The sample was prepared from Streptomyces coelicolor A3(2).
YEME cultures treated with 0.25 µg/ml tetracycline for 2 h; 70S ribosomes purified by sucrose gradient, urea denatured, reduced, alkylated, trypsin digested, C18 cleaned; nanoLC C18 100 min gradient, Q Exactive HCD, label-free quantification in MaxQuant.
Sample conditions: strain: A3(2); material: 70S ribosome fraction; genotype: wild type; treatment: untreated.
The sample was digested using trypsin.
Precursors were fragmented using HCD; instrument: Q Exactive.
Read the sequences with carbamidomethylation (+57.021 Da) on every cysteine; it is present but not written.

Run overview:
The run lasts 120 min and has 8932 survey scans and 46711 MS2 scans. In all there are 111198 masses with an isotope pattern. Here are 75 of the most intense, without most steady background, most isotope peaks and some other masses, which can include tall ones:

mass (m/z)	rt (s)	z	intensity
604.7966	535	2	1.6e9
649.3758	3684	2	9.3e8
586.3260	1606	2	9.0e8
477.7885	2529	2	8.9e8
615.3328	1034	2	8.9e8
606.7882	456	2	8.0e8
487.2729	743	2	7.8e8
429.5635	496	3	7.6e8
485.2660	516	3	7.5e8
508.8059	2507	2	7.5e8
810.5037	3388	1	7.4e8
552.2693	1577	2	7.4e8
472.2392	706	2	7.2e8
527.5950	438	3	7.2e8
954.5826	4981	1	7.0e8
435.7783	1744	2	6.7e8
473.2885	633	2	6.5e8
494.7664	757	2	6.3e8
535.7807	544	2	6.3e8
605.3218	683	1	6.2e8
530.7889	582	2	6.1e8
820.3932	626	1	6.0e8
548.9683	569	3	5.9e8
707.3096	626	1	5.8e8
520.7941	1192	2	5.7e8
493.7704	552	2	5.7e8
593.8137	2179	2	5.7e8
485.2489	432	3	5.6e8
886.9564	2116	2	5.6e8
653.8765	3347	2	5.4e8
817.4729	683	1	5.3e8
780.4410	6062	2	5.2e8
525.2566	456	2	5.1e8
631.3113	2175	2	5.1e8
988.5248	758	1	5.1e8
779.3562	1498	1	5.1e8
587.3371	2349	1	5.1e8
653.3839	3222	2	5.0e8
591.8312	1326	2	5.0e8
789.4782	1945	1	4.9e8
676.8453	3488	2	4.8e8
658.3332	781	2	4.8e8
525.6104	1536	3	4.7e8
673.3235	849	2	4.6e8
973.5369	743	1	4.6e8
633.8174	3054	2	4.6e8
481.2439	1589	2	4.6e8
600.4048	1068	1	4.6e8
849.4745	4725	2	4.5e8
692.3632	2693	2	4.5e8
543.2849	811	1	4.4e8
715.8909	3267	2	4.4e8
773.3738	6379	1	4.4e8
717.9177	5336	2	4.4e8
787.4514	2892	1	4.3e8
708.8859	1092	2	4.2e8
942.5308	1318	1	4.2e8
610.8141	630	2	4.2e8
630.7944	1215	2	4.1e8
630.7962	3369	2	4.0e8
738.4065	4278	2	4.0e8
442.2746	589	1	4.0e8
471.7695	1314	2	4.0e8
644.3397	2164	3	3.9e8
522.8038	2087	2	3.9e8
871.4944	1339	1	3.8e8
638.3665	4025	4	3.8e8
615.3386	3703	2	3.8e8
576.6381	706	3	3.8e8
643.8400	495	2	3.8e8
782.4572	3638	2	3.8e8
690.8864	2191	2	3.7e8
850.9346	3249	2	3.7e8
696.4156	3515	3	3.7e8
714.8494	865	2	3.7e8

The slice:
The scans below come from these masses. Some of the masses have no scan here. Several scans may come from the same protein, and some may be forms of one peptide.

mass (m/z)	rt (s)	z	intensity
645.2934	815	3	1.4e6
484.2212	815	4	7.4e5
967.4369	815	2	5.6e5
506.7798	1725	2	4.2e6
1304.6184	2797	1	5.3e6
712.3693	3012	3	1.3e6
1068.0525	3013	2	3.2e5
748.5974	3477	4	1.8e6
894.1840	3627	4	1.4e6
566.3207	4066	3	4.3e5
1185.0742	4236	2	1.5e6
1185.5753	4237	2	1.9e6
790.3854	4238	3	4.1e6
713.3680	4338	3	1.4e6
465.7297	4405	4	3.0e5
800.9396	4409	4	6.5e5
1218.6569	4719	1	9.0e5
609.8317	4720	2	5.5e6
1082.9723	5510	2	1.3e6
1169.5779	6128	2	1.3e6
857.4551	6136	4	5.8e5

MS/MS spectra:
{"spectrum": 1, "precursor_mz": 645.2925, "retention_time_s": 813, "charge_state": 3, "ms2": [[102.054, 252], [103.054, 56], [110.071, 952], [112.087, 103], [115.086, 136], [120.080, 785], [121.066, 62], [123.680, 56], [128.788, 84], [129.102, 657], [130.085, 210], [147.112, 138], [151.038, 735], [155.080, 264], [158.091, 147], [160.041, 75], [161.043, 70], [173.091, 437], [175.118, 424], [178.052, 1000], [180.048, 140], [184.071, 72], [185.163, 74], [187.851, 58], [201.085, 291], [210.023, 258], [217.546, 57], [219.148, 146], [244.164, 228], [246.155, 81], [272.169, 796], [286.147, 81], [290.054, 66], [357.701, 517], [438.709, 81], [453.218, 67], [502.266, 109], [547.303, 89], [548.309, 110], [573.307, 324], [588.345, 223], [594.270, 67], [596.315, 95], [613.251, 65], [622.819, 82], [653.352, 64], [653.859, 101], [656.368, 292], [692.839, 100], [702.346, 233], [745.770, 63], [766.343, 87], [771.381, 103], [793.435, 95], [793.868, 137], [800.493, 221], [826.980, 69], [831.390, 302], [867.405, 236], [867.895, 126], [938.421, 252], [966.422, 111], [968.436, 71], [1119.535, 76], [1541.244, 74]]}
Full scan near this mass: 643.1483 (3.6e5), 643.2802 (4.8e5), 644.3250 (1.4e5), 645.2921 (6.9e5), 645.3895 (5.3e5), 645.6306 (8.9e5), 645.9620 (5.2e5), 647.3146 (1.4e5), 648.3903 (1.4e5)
Peak assignments:
- y1, 175.118
- y2, 246.155
- y5, 502.266
- y6, 573.307
- y7, 702.346
- y8, 831.390
- y9, 968.436
- y12++, 692.839
- y14++, 793.868
- y15++, 867.405
- b2, 201.085
- b8, 966.422
- y1-NH3, 158.091
- a2, 173.091
- immonium E, 102.054
- immonium H, 110.071
- immonium R-NH3, 112.087
- immonium F, 120.080
Best hit: AEFSDRPYHEEAANAAR (prob. 99%)

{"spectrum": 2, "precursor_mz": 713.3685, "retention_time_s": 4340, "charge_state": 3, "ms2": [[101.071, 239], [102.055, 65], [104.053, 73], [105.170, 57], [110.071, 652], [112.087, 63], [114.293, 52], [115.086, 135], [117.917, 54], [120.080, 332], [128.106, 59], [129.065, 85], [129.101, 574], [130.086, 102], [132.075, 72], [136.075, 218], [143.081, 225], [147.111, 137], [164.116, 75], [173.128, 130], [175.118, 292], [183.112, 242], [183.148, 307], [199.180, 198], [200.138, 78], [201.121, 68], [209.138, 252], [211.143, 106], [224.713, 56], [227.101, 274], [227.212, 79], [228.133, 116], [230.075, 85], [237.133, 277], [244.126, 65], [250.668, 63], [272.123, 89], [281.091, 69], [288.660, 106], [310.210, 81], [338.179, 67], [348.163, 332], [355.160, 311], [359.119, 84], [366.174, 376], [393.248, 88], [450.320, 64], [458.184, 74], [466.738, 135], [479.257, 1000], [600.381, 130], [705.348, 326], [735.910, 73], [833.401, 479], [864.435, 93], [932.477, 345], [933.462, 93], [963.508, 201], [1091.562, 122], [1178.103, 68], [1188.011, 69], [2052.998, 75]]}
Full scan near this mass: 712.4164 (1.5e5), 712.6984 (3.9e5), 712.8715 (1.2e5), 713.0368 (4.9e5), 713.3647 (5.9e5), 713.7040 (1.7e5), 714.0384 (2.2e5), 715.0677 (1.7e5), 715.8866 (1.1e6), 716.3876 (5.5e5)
Peak assignments: no ion series assigned
Best hit: no confident match

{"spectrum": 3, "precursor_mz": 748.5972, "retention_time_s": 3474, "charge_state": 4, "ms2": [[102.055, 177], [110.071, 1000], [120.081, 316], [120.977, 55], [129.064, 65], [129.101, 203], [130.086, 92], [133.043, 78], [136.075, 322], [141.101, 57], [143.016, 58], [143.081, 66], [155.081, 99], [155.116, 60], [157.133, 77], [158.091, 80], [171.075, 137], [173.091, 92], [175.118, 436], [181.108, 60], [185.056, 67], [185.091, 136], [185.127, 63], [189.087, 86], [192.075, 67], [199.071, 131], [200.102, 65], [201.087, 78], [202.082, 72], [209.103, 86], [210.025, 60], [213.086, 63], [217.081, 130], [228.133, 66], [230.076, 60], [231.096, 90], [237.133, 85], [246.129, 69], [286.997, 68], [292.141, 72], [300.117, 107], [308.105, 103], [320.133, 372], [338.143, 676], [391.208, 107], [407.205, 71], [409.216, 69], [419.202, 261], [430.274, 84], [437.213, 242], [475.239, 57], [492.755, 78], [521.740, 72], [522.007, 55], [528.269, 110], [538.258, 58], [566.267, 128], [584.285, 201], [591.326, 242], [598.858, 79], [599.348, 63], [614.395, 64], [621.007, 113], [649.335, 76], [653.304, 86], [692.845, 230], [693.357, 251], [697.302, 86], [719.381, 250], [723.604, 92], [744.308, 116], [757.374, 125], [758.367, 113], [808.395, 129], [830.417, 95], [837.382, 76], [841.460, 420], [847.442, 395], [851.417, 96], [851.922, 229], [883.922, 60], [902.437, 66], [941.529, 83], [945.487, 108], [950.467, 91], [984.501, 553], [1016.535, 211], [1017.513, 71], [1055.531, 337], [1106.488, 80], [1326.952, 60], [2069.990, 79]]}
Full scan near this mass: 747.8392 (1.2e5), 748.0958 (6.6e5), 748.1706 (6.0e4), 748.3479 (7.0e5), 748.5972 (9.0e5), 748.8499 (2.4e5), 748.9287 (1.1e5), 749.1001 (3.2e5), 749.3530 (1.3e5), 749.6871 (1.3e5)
Peak assignments:
- y1, 175.118
- y3, 407.205
- y5, 591.326
- y6, 719.381
- y7, 847.442
- y8, 984.501
- y8++, 492.755
- y9, 1055.531
- y9++, 528.269
- y11++, 649.335
- y12++, 692.845
- y13++, 757.374
- y15++, 851.417
- b2, 201.087
- b3, 338.143
- b4, 437.213
- b5, 584.285
- b6, 744.308
- y1-NH3, 158.091
- y7-NH3, 830.417
- b3-H2O, 320.133
- b4-H2O, 419.202
- b5-H2O, 566.267
- a1, 102.055
- a2, 173.091
- a4, 409.216
- internal-LA-CO, 157.133
- internal-TS-H2O, 171.075
- internal-AH-CO, 181.108
- internal-LA, 185.127
- internal-TS, 189.087
- internal-DT-H2O, 199.071
- internal-QA, 200.102
- internal-ND-CO, 202.082
- internal-AH, 209.103
- internal-TE-H2O, 213.086
- internal-DT, 217.081
- internal-LN, 228.133
- internal-ND, 230.076
- internal-TE, 231.096
- internal-HV, 237.133
- internal-FC, 308.105
- immonium H, 110.071
- immonium F, 120.081
- immonium C(cam), 133.043
- y15++ isotope, 851.922
Best hit: EAHVFCLNDTTSTESELAHQQALMTR via the M+2 peak (prob. 95%)

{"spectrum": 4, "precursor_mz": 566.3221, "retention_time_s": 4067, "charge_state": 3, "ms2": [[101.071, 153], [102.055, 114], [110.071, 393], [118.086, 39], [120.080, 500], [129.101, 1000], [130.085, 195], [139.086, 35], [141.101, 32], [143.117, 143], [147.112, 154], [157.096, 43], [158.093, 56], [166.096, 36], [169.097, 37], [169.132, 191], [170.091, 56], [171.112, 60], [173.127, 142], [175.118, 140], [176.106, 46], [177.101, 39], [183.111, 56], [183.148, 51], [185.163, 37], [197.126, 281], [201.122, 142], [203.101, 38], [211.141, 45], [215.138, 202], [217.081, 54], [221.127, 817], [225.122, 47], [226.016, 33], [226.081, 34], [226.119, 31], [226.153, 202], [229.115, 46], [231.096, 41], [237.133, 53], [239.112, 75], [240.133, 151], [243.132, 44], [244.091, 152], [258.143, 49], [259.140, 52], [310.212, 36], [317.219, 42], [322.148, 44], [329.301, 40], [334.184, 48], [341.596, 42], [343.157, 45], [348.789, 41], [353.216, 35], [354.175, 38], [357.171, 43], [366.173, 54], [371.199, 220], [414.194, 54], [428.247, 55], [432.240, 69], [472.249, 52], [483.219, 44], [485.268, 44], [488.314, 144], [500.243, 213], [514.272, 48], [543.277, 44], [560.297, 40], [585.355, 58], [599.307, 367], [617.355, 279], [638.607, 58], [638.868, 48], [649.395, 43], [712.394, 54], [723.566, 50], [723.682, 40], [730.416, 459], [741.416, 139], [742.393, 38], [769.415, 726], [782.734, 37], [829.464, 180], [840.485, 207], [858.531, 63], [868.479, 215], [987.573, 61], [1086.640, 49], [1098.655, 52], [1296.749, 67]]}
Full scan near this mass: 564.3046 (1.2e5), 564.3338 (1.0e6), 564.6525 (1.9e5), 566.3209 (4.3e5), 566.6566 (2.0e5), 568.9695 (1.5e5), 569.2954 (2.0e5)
Peak assignments:
- y1, 147.112
- y3, 317.219
- y4, 432.240
- y5, 560.297
- y7, 730.416
- y8, 829.464
- y11, 1098.655
- b3, 371.199
- b4, 500.243
- b5, 599.307
- b6, 712.394
- b7, 769.415
- b8, 868.479
- y1-H2O, 129.101
- y1-NH3, 130.085
- y2-NH3, 201.122
- y5-NH3, 543.277
- b2-NH3++, 120.080
- b3-NH3, 354.175
- b3-H2O++, 177.101
- b4-NH3, 483.219
- a4, 472.249
- a7, 741.416
- a8, 840.485
- internal-QDV, 343.157
- internal-LQD, 357.171
- internal-GLQD, 414.194
- immonium Q, 101.071
- immonium E, 102.055
Best hit: RVDEVLGVVGLQDVAK (prob. 99%)

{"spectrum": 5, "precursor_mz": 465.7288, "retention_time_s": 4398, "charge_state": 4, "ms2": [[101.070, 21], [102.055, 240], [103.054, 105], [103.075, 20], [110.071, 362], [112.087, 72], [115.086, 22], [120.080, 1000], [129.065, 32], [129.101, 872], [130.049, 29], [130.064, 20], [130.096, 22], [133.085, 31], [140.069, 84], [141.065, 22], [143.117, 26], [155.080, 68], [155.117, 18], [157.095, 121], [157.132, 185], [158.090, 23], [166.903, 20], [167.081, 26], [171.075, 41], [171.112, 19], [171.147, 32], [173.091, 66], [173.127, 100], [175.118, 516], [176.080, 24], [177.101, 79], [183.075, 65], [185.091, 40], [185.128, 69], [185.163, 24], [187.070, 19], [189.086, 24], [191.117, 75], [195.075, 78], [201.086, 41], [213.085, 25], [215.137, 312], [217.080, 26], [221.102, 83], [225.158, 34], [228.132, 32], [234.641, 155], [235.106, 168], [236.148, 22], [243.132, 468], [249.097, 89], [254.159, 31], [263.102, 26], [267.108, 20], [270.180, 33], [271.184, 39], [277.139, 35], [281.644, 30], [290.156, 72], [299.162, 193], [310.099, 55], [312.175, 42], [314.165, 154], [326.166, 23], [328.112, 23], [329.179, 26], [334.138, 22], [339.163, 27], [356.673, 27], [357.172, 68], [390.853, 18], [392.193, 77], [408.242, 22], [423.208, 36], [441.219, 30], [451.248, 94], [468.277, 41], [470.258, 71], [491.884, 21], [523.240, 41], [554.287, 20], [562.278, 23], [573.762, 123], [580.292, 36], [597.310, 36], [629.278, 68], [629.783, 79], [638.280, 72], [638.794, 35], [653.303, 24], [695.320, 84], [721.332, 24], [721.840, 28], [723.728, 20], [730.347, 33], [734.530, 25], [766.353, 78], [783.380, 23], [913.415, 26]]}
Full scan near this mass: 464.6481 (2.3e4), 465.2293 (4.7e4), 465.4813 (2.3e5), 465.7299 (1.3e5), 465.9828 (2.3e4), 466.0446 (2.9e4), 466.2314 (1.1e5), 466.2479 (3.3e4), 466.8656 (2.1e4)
Peak assignments:
- y1, 175.118
- y3, 468.277
- y3++, 234.641
- y4, 597.310
- y4++, 299.162
- y5++, 356.673
- y6, 783.380
- y6++, 392.193
- y8++, 523.240
- y9++, 573.762
- y10++, 638.280
- y12++, 730.347
- b2, 157.095
- b3, 270.180
- b5, 470.258
- y1-NH3, 158.090
- y3-NH3, 451.248
- y4-NH3, 580.292
- y4-H2O++, 290.156
- y5-NH3, 695.320
- y6-NH3, 766.353
- y7-NH3, 913.415
- y10-H2O++, 629.278
- y12-H2O++, 721.332
- y12-NH3++, 721.840
- a2, 129.101
- internal-AI-CO, 157.132
- internal-EA-CO, 173.091
- internal-EA-H2O, 183.075
- internal-AI, 185.128
- internal-AD, 187.070
- internal-TD-CO, 189.086
- internal-EA, 201.086
- internal-LE-CO, 215.137
- internal-TD, 217.080
- internal-DF-CO, 235.106
- internal-LE, 243.132
- internal-EH-H2O, 249.097
- internal-DF, 263.102
- internal-EH, 267.108
- internal-DFA, 334.138
- internal-EHR, 423.208
- immonium E, 102.055
- immonium H, 110.071
- immonium R-NH3, 112.087
- immonium F, 120.080
- y5++ isotope, 357.172
- y10-H2O++ isotope, 629.783
Best hit: GVLEAIETDFADEHRR via the M+2 peak (prob. 90%)

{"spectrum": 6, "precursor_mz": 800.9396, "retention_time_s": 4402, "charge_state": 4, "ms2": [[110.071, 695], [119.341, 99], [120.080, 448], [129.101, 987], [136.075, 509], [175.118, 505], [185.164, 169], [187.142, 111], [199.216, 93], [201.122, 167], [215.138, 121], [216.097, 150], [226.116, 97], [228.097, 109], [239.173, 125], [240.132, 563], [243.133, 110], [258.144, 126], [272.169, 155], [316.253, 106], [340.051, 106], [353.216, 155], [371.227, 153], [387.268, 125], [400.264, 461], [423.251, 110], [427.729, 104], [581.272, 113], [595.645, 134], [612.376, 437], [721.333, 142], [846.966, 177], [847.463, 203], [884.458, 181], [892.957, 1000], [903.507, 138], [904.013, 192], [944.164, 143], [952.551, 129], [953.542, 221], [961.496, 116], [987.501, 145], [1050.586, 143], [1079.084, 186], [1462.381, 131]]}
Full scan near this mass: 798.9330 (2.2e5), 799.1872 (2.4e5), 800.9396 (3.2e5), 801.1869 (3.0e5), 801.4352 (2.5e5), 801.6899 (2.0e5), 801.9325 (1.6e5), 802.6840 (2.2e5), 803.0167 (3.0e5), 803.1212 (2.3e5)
Peak assignments:
- y1, 175.118
- y2, 272.169
- y12++, 612.376
- y16++, 846.966
- y17++, 903.507
- b2, 258.144
- b3, 371.227
- b2-H2O, 240.132
- b3-H2O, 353.216
- immonium H, 110.071
- y16++ isotope, 847.463
- y17++ isotope, 904.013
Best hit: EKLTSALTEAGGHVLPEQDGALRVTGLALPR via the M+1 peak (prob. 55%)

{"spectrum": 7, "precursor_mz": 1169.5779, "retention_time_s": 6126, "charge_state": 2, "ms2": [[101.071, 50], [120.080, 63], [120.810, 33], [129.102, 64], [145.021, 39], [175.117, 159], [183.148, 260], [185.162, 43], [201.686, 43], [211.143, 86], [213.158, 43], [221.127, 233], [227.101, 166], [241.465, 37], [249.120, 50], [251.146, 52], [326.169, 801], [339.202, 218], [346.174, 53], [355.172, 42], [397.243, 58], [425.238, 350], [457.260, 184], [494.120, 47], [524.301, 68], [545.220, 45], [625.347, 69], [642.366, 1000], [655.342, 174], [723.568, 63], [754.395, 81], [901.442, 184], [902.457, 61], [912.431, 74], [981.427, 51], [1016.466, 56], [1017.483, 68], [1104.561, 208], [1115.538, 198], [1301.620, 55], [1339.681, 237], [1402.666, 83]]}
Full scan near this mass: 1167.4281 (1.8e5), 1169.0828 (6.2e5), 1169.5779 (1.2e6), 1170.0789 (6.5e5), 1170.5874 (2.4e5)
Peak assignments:
- y1, 175.117
- y5, 642.366
- y8, 901.442
- y9, 1016.466
- y10, 1115.538
- y11, 1301.620
- y12, 1402.666
- b2, 249.120
- b3, 346.174
- y3-NH3, 457.260
- y5-NH3, 625.347
- b6-H2O, 655.342
- b7-H2O, 754.395
- a2, 221.127
- internal-PI-CO, 183.148
- internal-PI, 211.143
- internal-PID, 326.169
- internal-PAW, 355.172
- internal-PIDV, 425.238
- internal-PIDVV, 524.301
- immonium F, 120.080
Best hit: TFPIDVVYTWVDGSDPAWIR via the M+1 peak (prob. 90%)

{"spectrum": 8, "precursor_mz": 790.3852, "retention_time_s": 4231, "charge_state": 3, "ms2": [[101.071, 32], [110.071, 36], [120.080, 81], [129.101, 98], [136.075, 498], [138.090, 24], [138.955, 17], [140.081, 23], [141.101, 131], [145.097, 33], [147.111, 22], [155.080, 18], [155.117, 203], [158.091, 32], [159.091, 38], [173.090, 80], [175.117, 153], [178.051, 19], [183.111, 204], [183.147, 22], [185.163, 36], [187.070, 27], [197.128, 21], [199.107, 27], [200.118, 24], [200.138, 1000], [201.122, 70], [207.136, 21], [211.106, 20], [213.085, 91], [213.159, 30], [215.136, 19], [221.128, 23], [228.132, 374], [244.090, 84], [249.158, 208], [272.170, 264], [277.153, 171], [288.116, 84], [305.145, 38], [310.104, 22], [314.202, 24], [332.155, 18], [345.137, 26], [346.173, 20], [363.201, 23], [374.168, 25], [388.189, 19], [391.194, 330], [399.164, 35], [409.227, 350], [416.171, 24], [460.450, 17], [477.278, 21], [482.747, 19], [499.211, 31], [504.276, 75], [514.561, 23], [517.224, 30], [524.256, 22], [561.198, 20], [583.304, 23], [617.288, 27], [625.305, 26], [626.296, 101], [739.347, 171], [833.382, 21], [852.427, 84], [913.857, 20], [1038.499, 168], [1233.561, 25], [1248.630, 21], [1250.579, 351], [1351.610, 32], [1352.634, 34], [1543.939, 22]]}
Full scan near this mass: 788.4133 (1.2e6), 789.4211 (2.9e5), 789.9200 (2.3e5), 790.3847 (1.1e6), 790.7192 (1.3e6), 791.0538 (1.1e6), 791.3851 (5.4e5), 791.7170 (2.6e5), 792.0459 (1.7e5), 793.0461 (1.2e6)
Peak assignments:
- y1, 175.117
- y2, 272.170
- y3, 409.227
- y4, 524.256
- y5, 625.305
- y6, 739.347
- y7, 852.427
- y8, 1038.499
- y10, 1250.579
- y11, 1351.610
- y14++, 833.382
- b2, 228.132
- b3, 391.194
- b4, 504.276
- y1-NH3, 158.091
- y10-NH3, 1233.561
- y10-NH3++, 617.288
- b2-NH3, 211.106
- b3-NH3, 374.168
- a2, 200.138
- a3, 363.201
- internal-TA-CO, 145.097
- internal-TA-H2O, 155.080
- internal-TA, 173.090
- internal-VT-H2O, 183.111
- internal-LV-CO, 185.163
- internal-AD, 187.070
- internal-TP, 199.107
- internal-VT, 201.122
- internal-PD, 213.085
- internal-LV, 213.159
- internal-DQ, 244.090
- internal-IY-CO, 249.158
- internal-IY, 277.153
- internal-TAD, 288.116
- internal-LVT, 314.202
- internal-DQT, 345.137
- internal-PDW, 399.164
- internal-TADQ, 416.171
- immonium Q, 101.071
- immonium H, 110.071
- immonium Y, 136.075
- immonium W, 159.091
Best hit: NIYLVTADQTPDWLNTDHPR (prob. 99%)

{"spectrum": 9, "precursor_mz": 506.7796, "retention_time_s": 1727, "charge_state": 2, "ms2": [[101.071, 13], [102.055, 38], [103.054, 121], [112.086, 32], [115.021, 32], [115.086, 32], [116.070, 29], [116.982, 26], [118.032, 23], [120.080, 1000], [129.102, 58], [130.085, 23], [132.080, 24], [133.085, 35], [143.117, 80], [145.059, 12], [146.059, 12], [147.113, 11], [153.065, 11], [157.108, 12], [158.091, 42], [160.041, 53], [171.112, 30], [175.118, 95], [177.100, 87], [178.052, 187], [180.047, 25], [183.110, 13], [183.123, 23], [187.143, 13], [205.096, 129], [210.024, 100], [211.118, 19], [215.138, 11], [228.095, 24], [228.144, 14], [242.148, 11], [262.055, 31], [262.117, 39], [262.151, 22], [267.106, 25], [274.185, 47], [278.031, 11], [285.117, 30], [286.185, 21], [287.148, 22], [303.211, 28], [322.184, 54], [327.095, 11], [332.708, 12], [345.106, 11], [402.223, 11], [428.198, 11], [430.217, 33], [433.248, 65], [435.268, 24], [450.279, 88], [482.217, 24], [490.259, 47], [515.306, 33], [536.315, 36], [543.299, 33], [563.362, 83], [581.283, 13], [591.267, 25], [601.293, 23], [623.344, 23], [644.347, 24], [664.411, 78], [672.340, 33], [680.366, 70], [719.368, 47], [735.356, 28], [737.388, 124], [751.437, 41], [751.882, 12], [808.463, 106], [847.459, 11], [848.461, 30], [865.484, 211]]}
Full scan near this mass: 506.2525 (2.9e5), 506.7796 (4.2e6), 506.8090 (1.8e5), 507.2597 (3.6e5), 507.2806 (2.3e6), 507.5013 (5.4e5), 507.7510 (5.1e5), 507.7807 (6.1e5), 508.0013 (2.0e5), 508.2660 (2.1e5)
Peak assignments:
- y1, 147.113
- y2, 303.211
- y3, 450.279
- y4, 563.362
- y5, 664.411
- y5++, 332.708
- y6, 751.437
- y7, 808.463
- y8, 865.484
- y8++, 433.248
- b2, 205.096
- b3, 262.117
- y1-H2O, 129.102
- y1-NH3, 130.085
- y2-NH3, 286.185
- y8-NH3, 848.461
- a2, 177.100
- internal-GS, 145.059
- internal-TI-CO, 187.143
- internal-TI, 215.138
- immonium R-NH3, 112.086
- immonium F, 120.080
Best hit: FGGSTIFRK (prob. 99%)

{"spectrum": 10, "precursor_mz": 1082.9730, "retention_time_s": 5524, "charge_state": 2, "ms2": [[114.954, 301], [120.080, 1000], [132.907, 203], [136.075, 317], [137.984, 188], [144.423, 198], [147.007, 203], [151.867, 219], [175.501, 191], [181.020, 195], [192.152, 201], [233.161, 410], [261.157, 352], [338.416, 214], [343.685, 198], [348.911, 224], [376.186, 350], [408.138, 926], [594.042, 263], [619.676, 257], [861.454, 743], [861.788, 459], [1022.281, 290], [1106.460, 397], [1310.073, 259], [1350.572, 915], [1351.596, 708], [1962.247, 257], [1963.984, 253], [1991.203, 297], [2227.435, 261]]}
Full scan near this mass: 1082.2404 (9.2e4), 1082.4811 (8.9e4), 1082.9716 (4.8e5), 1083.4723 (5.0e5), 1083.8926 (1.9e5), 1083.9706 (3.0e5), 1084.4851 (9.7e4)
Peak assignments:
- y10, 1106.460
- y12, 1350.572
- b2, 261.157
- b3, 376.186
- a2, 233.161
- internal-DEY, 408.138
- immonium F, 120.080
- immonium Y, 136.075
Best hit: FLDEYFPFPSPYERGADD (prob. 60%)

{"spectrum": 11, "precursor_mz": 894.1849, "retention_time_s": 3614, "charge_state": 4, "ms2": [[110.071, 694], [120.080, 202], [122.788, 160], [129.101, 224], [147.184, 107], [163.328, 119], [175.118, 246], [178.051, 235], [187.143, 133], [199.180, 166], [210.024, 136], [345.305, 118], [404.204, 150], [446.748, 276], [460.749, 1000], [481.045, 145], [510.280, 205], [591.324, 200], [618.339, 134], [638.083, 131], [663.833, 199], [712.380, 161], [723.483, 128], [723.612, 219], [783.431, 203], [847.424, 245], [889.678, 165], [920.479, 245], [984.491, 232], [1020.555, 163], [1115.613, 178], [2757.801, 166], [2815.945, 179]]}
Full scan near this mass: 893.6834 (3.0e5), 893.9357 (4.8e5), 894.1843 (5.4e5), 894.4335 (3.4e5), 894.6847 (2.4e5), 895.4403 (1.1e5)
Peak assignments:
- y1, 175.118
- y5, 591.324
- y7, 847.424
- y8, 984.491
- b6, 712.380
- b7, 783.431
- b8, 920.479
- b8++, 460.749
- b9++, 510.280
- b11++, 663.833
- a2, 199.180
- immonium H, 110.071
- immonium F, 120.080
Best hit: LLAEREAHVFCLNDTTSTESELAHQQALMTR via the M+2 peak (prob. 60%)

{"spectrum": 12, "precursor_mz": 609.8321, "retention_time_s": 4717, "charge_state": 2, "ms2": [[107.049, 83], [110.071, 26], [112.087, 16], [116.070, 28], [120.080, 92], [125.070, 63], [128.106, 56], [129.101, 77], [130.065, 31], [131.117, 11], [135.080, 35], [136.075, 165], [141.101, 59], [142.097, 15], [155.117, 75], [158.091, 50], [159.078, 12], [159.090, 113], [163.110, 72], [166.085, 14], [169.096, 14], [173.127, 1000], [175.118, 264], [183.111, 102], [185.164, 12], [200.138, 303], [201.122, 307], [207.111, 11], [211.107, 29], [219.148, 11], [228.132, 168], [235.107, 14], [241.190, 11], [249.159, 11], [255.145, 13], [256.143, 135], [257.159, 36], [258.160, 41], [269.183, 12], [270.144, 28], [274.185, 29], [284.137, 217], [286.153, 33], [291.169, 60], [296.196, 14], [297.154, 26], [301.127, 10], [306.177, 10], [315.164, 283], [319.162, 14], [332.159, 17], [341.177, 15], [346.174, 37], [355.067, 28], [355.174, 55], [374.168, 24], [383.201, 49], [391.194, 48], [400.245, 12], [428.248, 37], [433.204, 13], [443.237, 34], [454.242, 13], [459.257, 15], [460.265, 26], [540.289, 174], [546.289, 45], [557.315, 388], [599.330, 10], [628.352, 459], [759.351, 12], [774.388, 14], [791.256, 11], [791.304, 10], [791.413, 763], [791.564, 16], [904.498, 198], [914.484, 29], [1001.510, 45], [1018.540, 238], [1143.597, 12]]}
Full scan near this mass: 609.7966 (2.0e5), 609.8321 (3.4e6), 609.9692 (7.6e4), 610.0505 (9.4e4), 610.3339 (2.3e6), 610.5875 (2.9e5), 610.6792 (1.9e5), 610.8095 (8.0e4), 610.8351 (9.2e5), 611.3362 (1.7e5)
Peak assignments:
- y1, 175.118
- y2, 274.185
- y3, 460.265
- y4, 557.315
- y5, 628.352
- y6, 791.413
- y7, 904.498
- y8, 1018.540
- b2, 201.122
- b3, 315.164
- b4, 428.248
- y1-NH3, 158.091
- y2-NH3, 257.159
- y3-NH3, 443.237
- y4-NH3, 540.289
- y6-NH3, 774.388
- y8-NH3, 1001.510
- b2-H2O, 183.111
- b3-H2O, 297.154
- a2, 173.127
- internal-AP-CO, 141.101
- internal-AP, 169.096
- internal-LN-CO, 200.138
- internal-YA-CO, 207.111
- internal-LN, 228.132
- internal-YA, 235.107
- internal-PW-CO, 256.143
- internal-WV-CO, 258.160
- internal-PW, 284.137
- internal-WV, 286.153
- internal-YAP, 332.159
- internal-APW, 355.174
- internal-NLY, 391.194
- internal-APWV, 454.242
- immonium R-NH3, 112.087
- immonium Y, 136.075
- immonium W, 159.090
Best hit: SLNLYAPWVR (prob. 99%)

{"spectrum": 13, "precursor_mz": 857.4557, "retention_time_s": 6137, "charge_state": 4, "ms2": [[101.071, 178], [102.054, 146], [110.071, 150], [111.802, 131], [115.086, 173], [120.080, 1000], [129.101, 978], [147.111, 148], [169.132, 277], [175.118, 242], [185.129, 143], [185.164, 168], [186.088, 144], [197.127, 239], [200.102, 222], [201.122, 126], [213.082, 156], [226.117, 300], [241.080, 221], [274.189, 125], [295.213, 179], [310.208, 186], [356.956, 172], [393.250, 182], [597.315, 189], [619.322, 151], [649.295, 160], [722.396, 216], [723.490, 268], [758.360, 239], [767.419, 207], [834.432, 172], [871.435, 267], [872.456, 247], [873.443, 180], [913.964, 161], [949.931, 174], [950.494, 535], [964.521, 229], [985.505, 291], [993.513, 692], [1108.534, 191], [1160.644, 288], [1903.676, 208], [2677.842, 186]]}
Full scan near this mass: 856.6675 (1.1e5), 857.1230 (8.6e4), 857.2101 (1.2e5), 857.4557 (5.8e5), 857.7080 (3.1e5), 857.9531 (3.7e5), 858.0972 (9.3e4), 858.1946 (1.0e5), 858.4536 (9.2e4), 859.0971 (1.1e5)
Peak assignments:
- y1, 175.118
- y2, 274.189
- y4, 597.315
- y6, 767.419
- y8, 993.513
- y9, 1108.534
- immonium Q, 101.071
- immonium E, 102.054
- immonium H, 110.071
- immonium F, 120.080
Best hit: LGIAAALLGDPQVLLFDEPVN[Deamidated]GLDPEGIHWVR via the M+1 peak (prob. 50%); LGIAAALLGDPQVLLFDEPVNGLDPEGIHWVR via the M+2 peak (prob. 5%)
Deamidation and a 13C precursor both add about 1 Da.

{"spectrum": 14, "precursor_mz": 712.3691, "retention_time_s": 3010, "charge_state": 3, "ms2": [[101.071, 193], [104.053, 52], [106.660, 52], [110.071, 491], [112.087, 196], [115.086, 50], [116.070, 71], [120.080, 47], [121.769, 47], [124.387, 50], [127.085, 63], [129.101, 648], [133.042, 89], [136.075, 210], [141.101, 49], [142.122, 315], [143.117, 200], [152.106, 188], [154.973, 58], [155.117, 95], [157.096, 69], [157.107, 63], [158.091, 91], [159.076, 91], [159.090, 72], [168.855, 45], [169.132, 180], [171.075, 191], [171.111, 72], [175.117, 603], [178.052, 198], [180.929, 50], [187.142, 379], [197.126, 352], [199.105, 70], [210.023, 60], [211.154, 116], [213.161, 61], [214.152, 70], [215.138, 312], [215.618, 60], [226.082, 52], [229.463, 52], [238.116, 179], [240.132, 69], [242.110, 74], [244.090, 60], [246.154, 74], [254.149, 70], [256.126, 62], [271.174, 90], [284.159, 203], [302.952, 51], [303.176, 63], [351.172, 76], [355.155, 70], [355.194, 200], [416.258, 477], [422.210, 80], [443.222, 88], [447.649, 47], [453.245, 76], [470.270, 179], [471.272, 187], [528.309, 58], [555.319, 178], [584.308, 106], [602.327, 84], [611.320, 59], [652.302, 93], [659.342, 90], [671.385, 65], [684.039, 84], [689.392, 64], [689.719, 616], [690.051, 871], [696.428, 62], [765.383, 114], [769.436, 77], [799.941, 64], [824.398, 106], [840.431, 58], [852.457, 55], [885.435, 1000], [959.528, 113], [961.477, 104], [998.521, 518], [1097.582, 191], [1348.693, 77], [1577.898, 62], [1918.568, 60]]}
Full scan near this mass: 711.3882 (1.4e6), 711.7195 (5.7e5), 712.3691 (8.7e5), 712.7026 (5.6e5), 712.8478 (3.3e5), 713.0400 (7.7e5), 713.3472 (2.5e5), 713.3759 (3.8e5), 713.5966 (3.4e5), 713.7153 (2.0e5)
Peak assignments:
- y1, 175.117
- y4, 416.258
- y6, 659.342
- y8, 885.435
- y8++, 443.222
- y9, 998.521
- y10, 1097.582
- y13, 1348.693
- b2, 215.138
- y1-H2O, 157.107
- y1-NH3, 158.091
- y2-NH3, 271.174
- b2-H2O, 197.126
- b3-H2O, 284.159
- b4-H2O, 355.194
- a2, 187.142
- internal-DGA, 244.090
- internal-GGHV, 351.172
- internal-PEQ, 355.155
- immonium Q, 101.071
- immonium H, 110.071
- immonium R-NH3, 112.087
Best hit: LTSALTEAGGHVLPEQDGALR (prob. 90%)

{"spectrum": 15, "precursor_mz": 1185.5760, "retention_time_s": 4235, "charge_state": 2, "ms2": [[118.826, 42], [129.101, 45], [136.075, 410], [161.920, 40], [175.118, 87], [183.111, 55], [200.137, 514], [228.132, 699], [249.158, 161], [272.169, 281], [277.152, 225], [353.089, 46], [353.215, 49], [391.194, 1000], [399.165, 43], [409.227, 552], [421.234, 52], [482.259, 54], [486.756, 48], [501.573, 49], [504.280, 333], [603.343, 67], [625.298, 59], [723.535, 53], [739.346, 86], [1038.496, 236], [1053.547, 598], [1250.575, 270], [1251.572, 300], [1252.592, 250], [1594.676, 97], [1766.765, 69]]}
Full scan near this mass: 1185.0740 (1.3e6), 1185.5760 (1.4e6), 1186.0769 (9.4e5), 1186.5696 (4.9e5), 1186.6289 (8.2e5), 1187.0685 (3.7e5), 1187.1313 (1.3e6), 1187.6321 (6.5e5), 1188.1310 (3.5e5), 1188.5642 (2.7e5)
Peak assignments:
- y1, 175.118
- y2, 272.169
- y3, 409.227
- y5, 625.298
- y6, 739.346
- y8, 1038.496
- y10, 1250.575
- b2, 228.132
- b3, 391.194
- b4, 504.280
- b5, 603.343
- a2, 200.137
- internal-IY-CO, 249.158
- internal-IY, 277.152
- internal-PDW, 399.165
- immonium Y, 136.075
- y10 isotope, 1251.572
Best hit: NIYLVTADQTPDWLNTDHPR via the M+1 peak (prob. 99%)

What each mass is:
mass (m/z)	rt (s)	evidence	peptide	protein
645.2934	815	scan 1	AEFSDRPYHEEAANAAR	SCO2594
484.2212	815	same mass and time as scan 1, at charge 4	AEFSDRPYHEEAANAAR	SCO2594
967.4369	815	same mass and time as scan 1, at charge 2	AEFSDRPYHEEAANAAR	SCO2594
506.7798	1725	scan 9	FGGSTIFRK	SCO2594
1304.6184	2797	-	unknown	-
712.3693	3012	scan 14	LTSALTEAGGHVLPEQDGALR	ABC transporter ATP-binding subunit (Q9K4B8)
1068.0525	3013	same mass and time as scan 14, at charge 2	LTSALTEAGGHVLPEQDGALR	ABC transporter ATP-binding subunit (Q9K4B8)
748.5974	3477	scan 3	EAHVFCLNDTTSTESELAHQQALMTR via the M+2 peak	SCO2594
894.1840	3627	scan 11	LLAEREAHVFCLNDTTSTESELAHQQALMTR via the M+2 peak (uncertain)	SCO2594, if the peptide is right
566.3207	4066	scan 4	RVDEVLGVVGLQDVAK	ABC transporter ATP-binding subunit (Q9K4B8)
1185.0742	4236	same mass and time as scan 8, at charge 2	NIYLVTADQTPDWLNTDHPR	SCO2594
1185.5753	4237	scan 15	NIYLVTADQTPDWLNTDHPR via the M+1 peak	SCO2594
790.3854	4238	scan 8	NIYLVTADQTPDWLNTDHPR	SCO2594
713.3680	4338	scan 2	unknown	-
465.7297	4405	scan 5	GVLEAIETDFADEHRR via the M+2 peak	SCO2594
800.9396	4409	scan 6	EKLTSALTEAGGHVLPEQDGALRVTGLALPR via the M+1 peak (uncertain)	ABC transporter ATP-binding subunit (Q9K4B8), if the peptide is right
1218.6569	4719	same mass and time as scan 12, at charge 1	SLNLYAPWVR	SCO2594
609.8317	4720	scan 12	SLNLYAPWVR	SCO2594
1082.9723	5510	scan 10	FLDEYFPFPSPYERGADD (uncertain)	SCO2594, if the peptide is right
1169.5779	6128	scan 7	TFPIDVVYTWVDGSDPAWIR via the M+1 peak	SCO2594
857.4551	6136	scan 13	LGIAAALLGDPQVLLFDEPVN[Deamidated]GLDPEGIHWVR via the M+1 peak (uncertain)	ABC transporter ATP-binding subunit (Q9K4B8), if the peptide is right

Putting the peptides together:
- Scans 1, 3, 5, 7, 8, 9, 12 and 15: 7 peptides of Exopolysaccharide phosphotransferase SCO2594 (SCO2594, Q9L1I2). These scans cover residues 287-306, 309-325, 338-367, 466-474, 485-500 and 559-584 of its 602 residues. Scans 10 and 11 may belong here too.
- Scans 4 and 14: 2 peptides of ABC transporter ATP-binding subunit (SCO5393, Q9K4B8). These scans cover residues 107-122 and 238-258 of its 423 residues. Scans 6 and 13 may belong here too.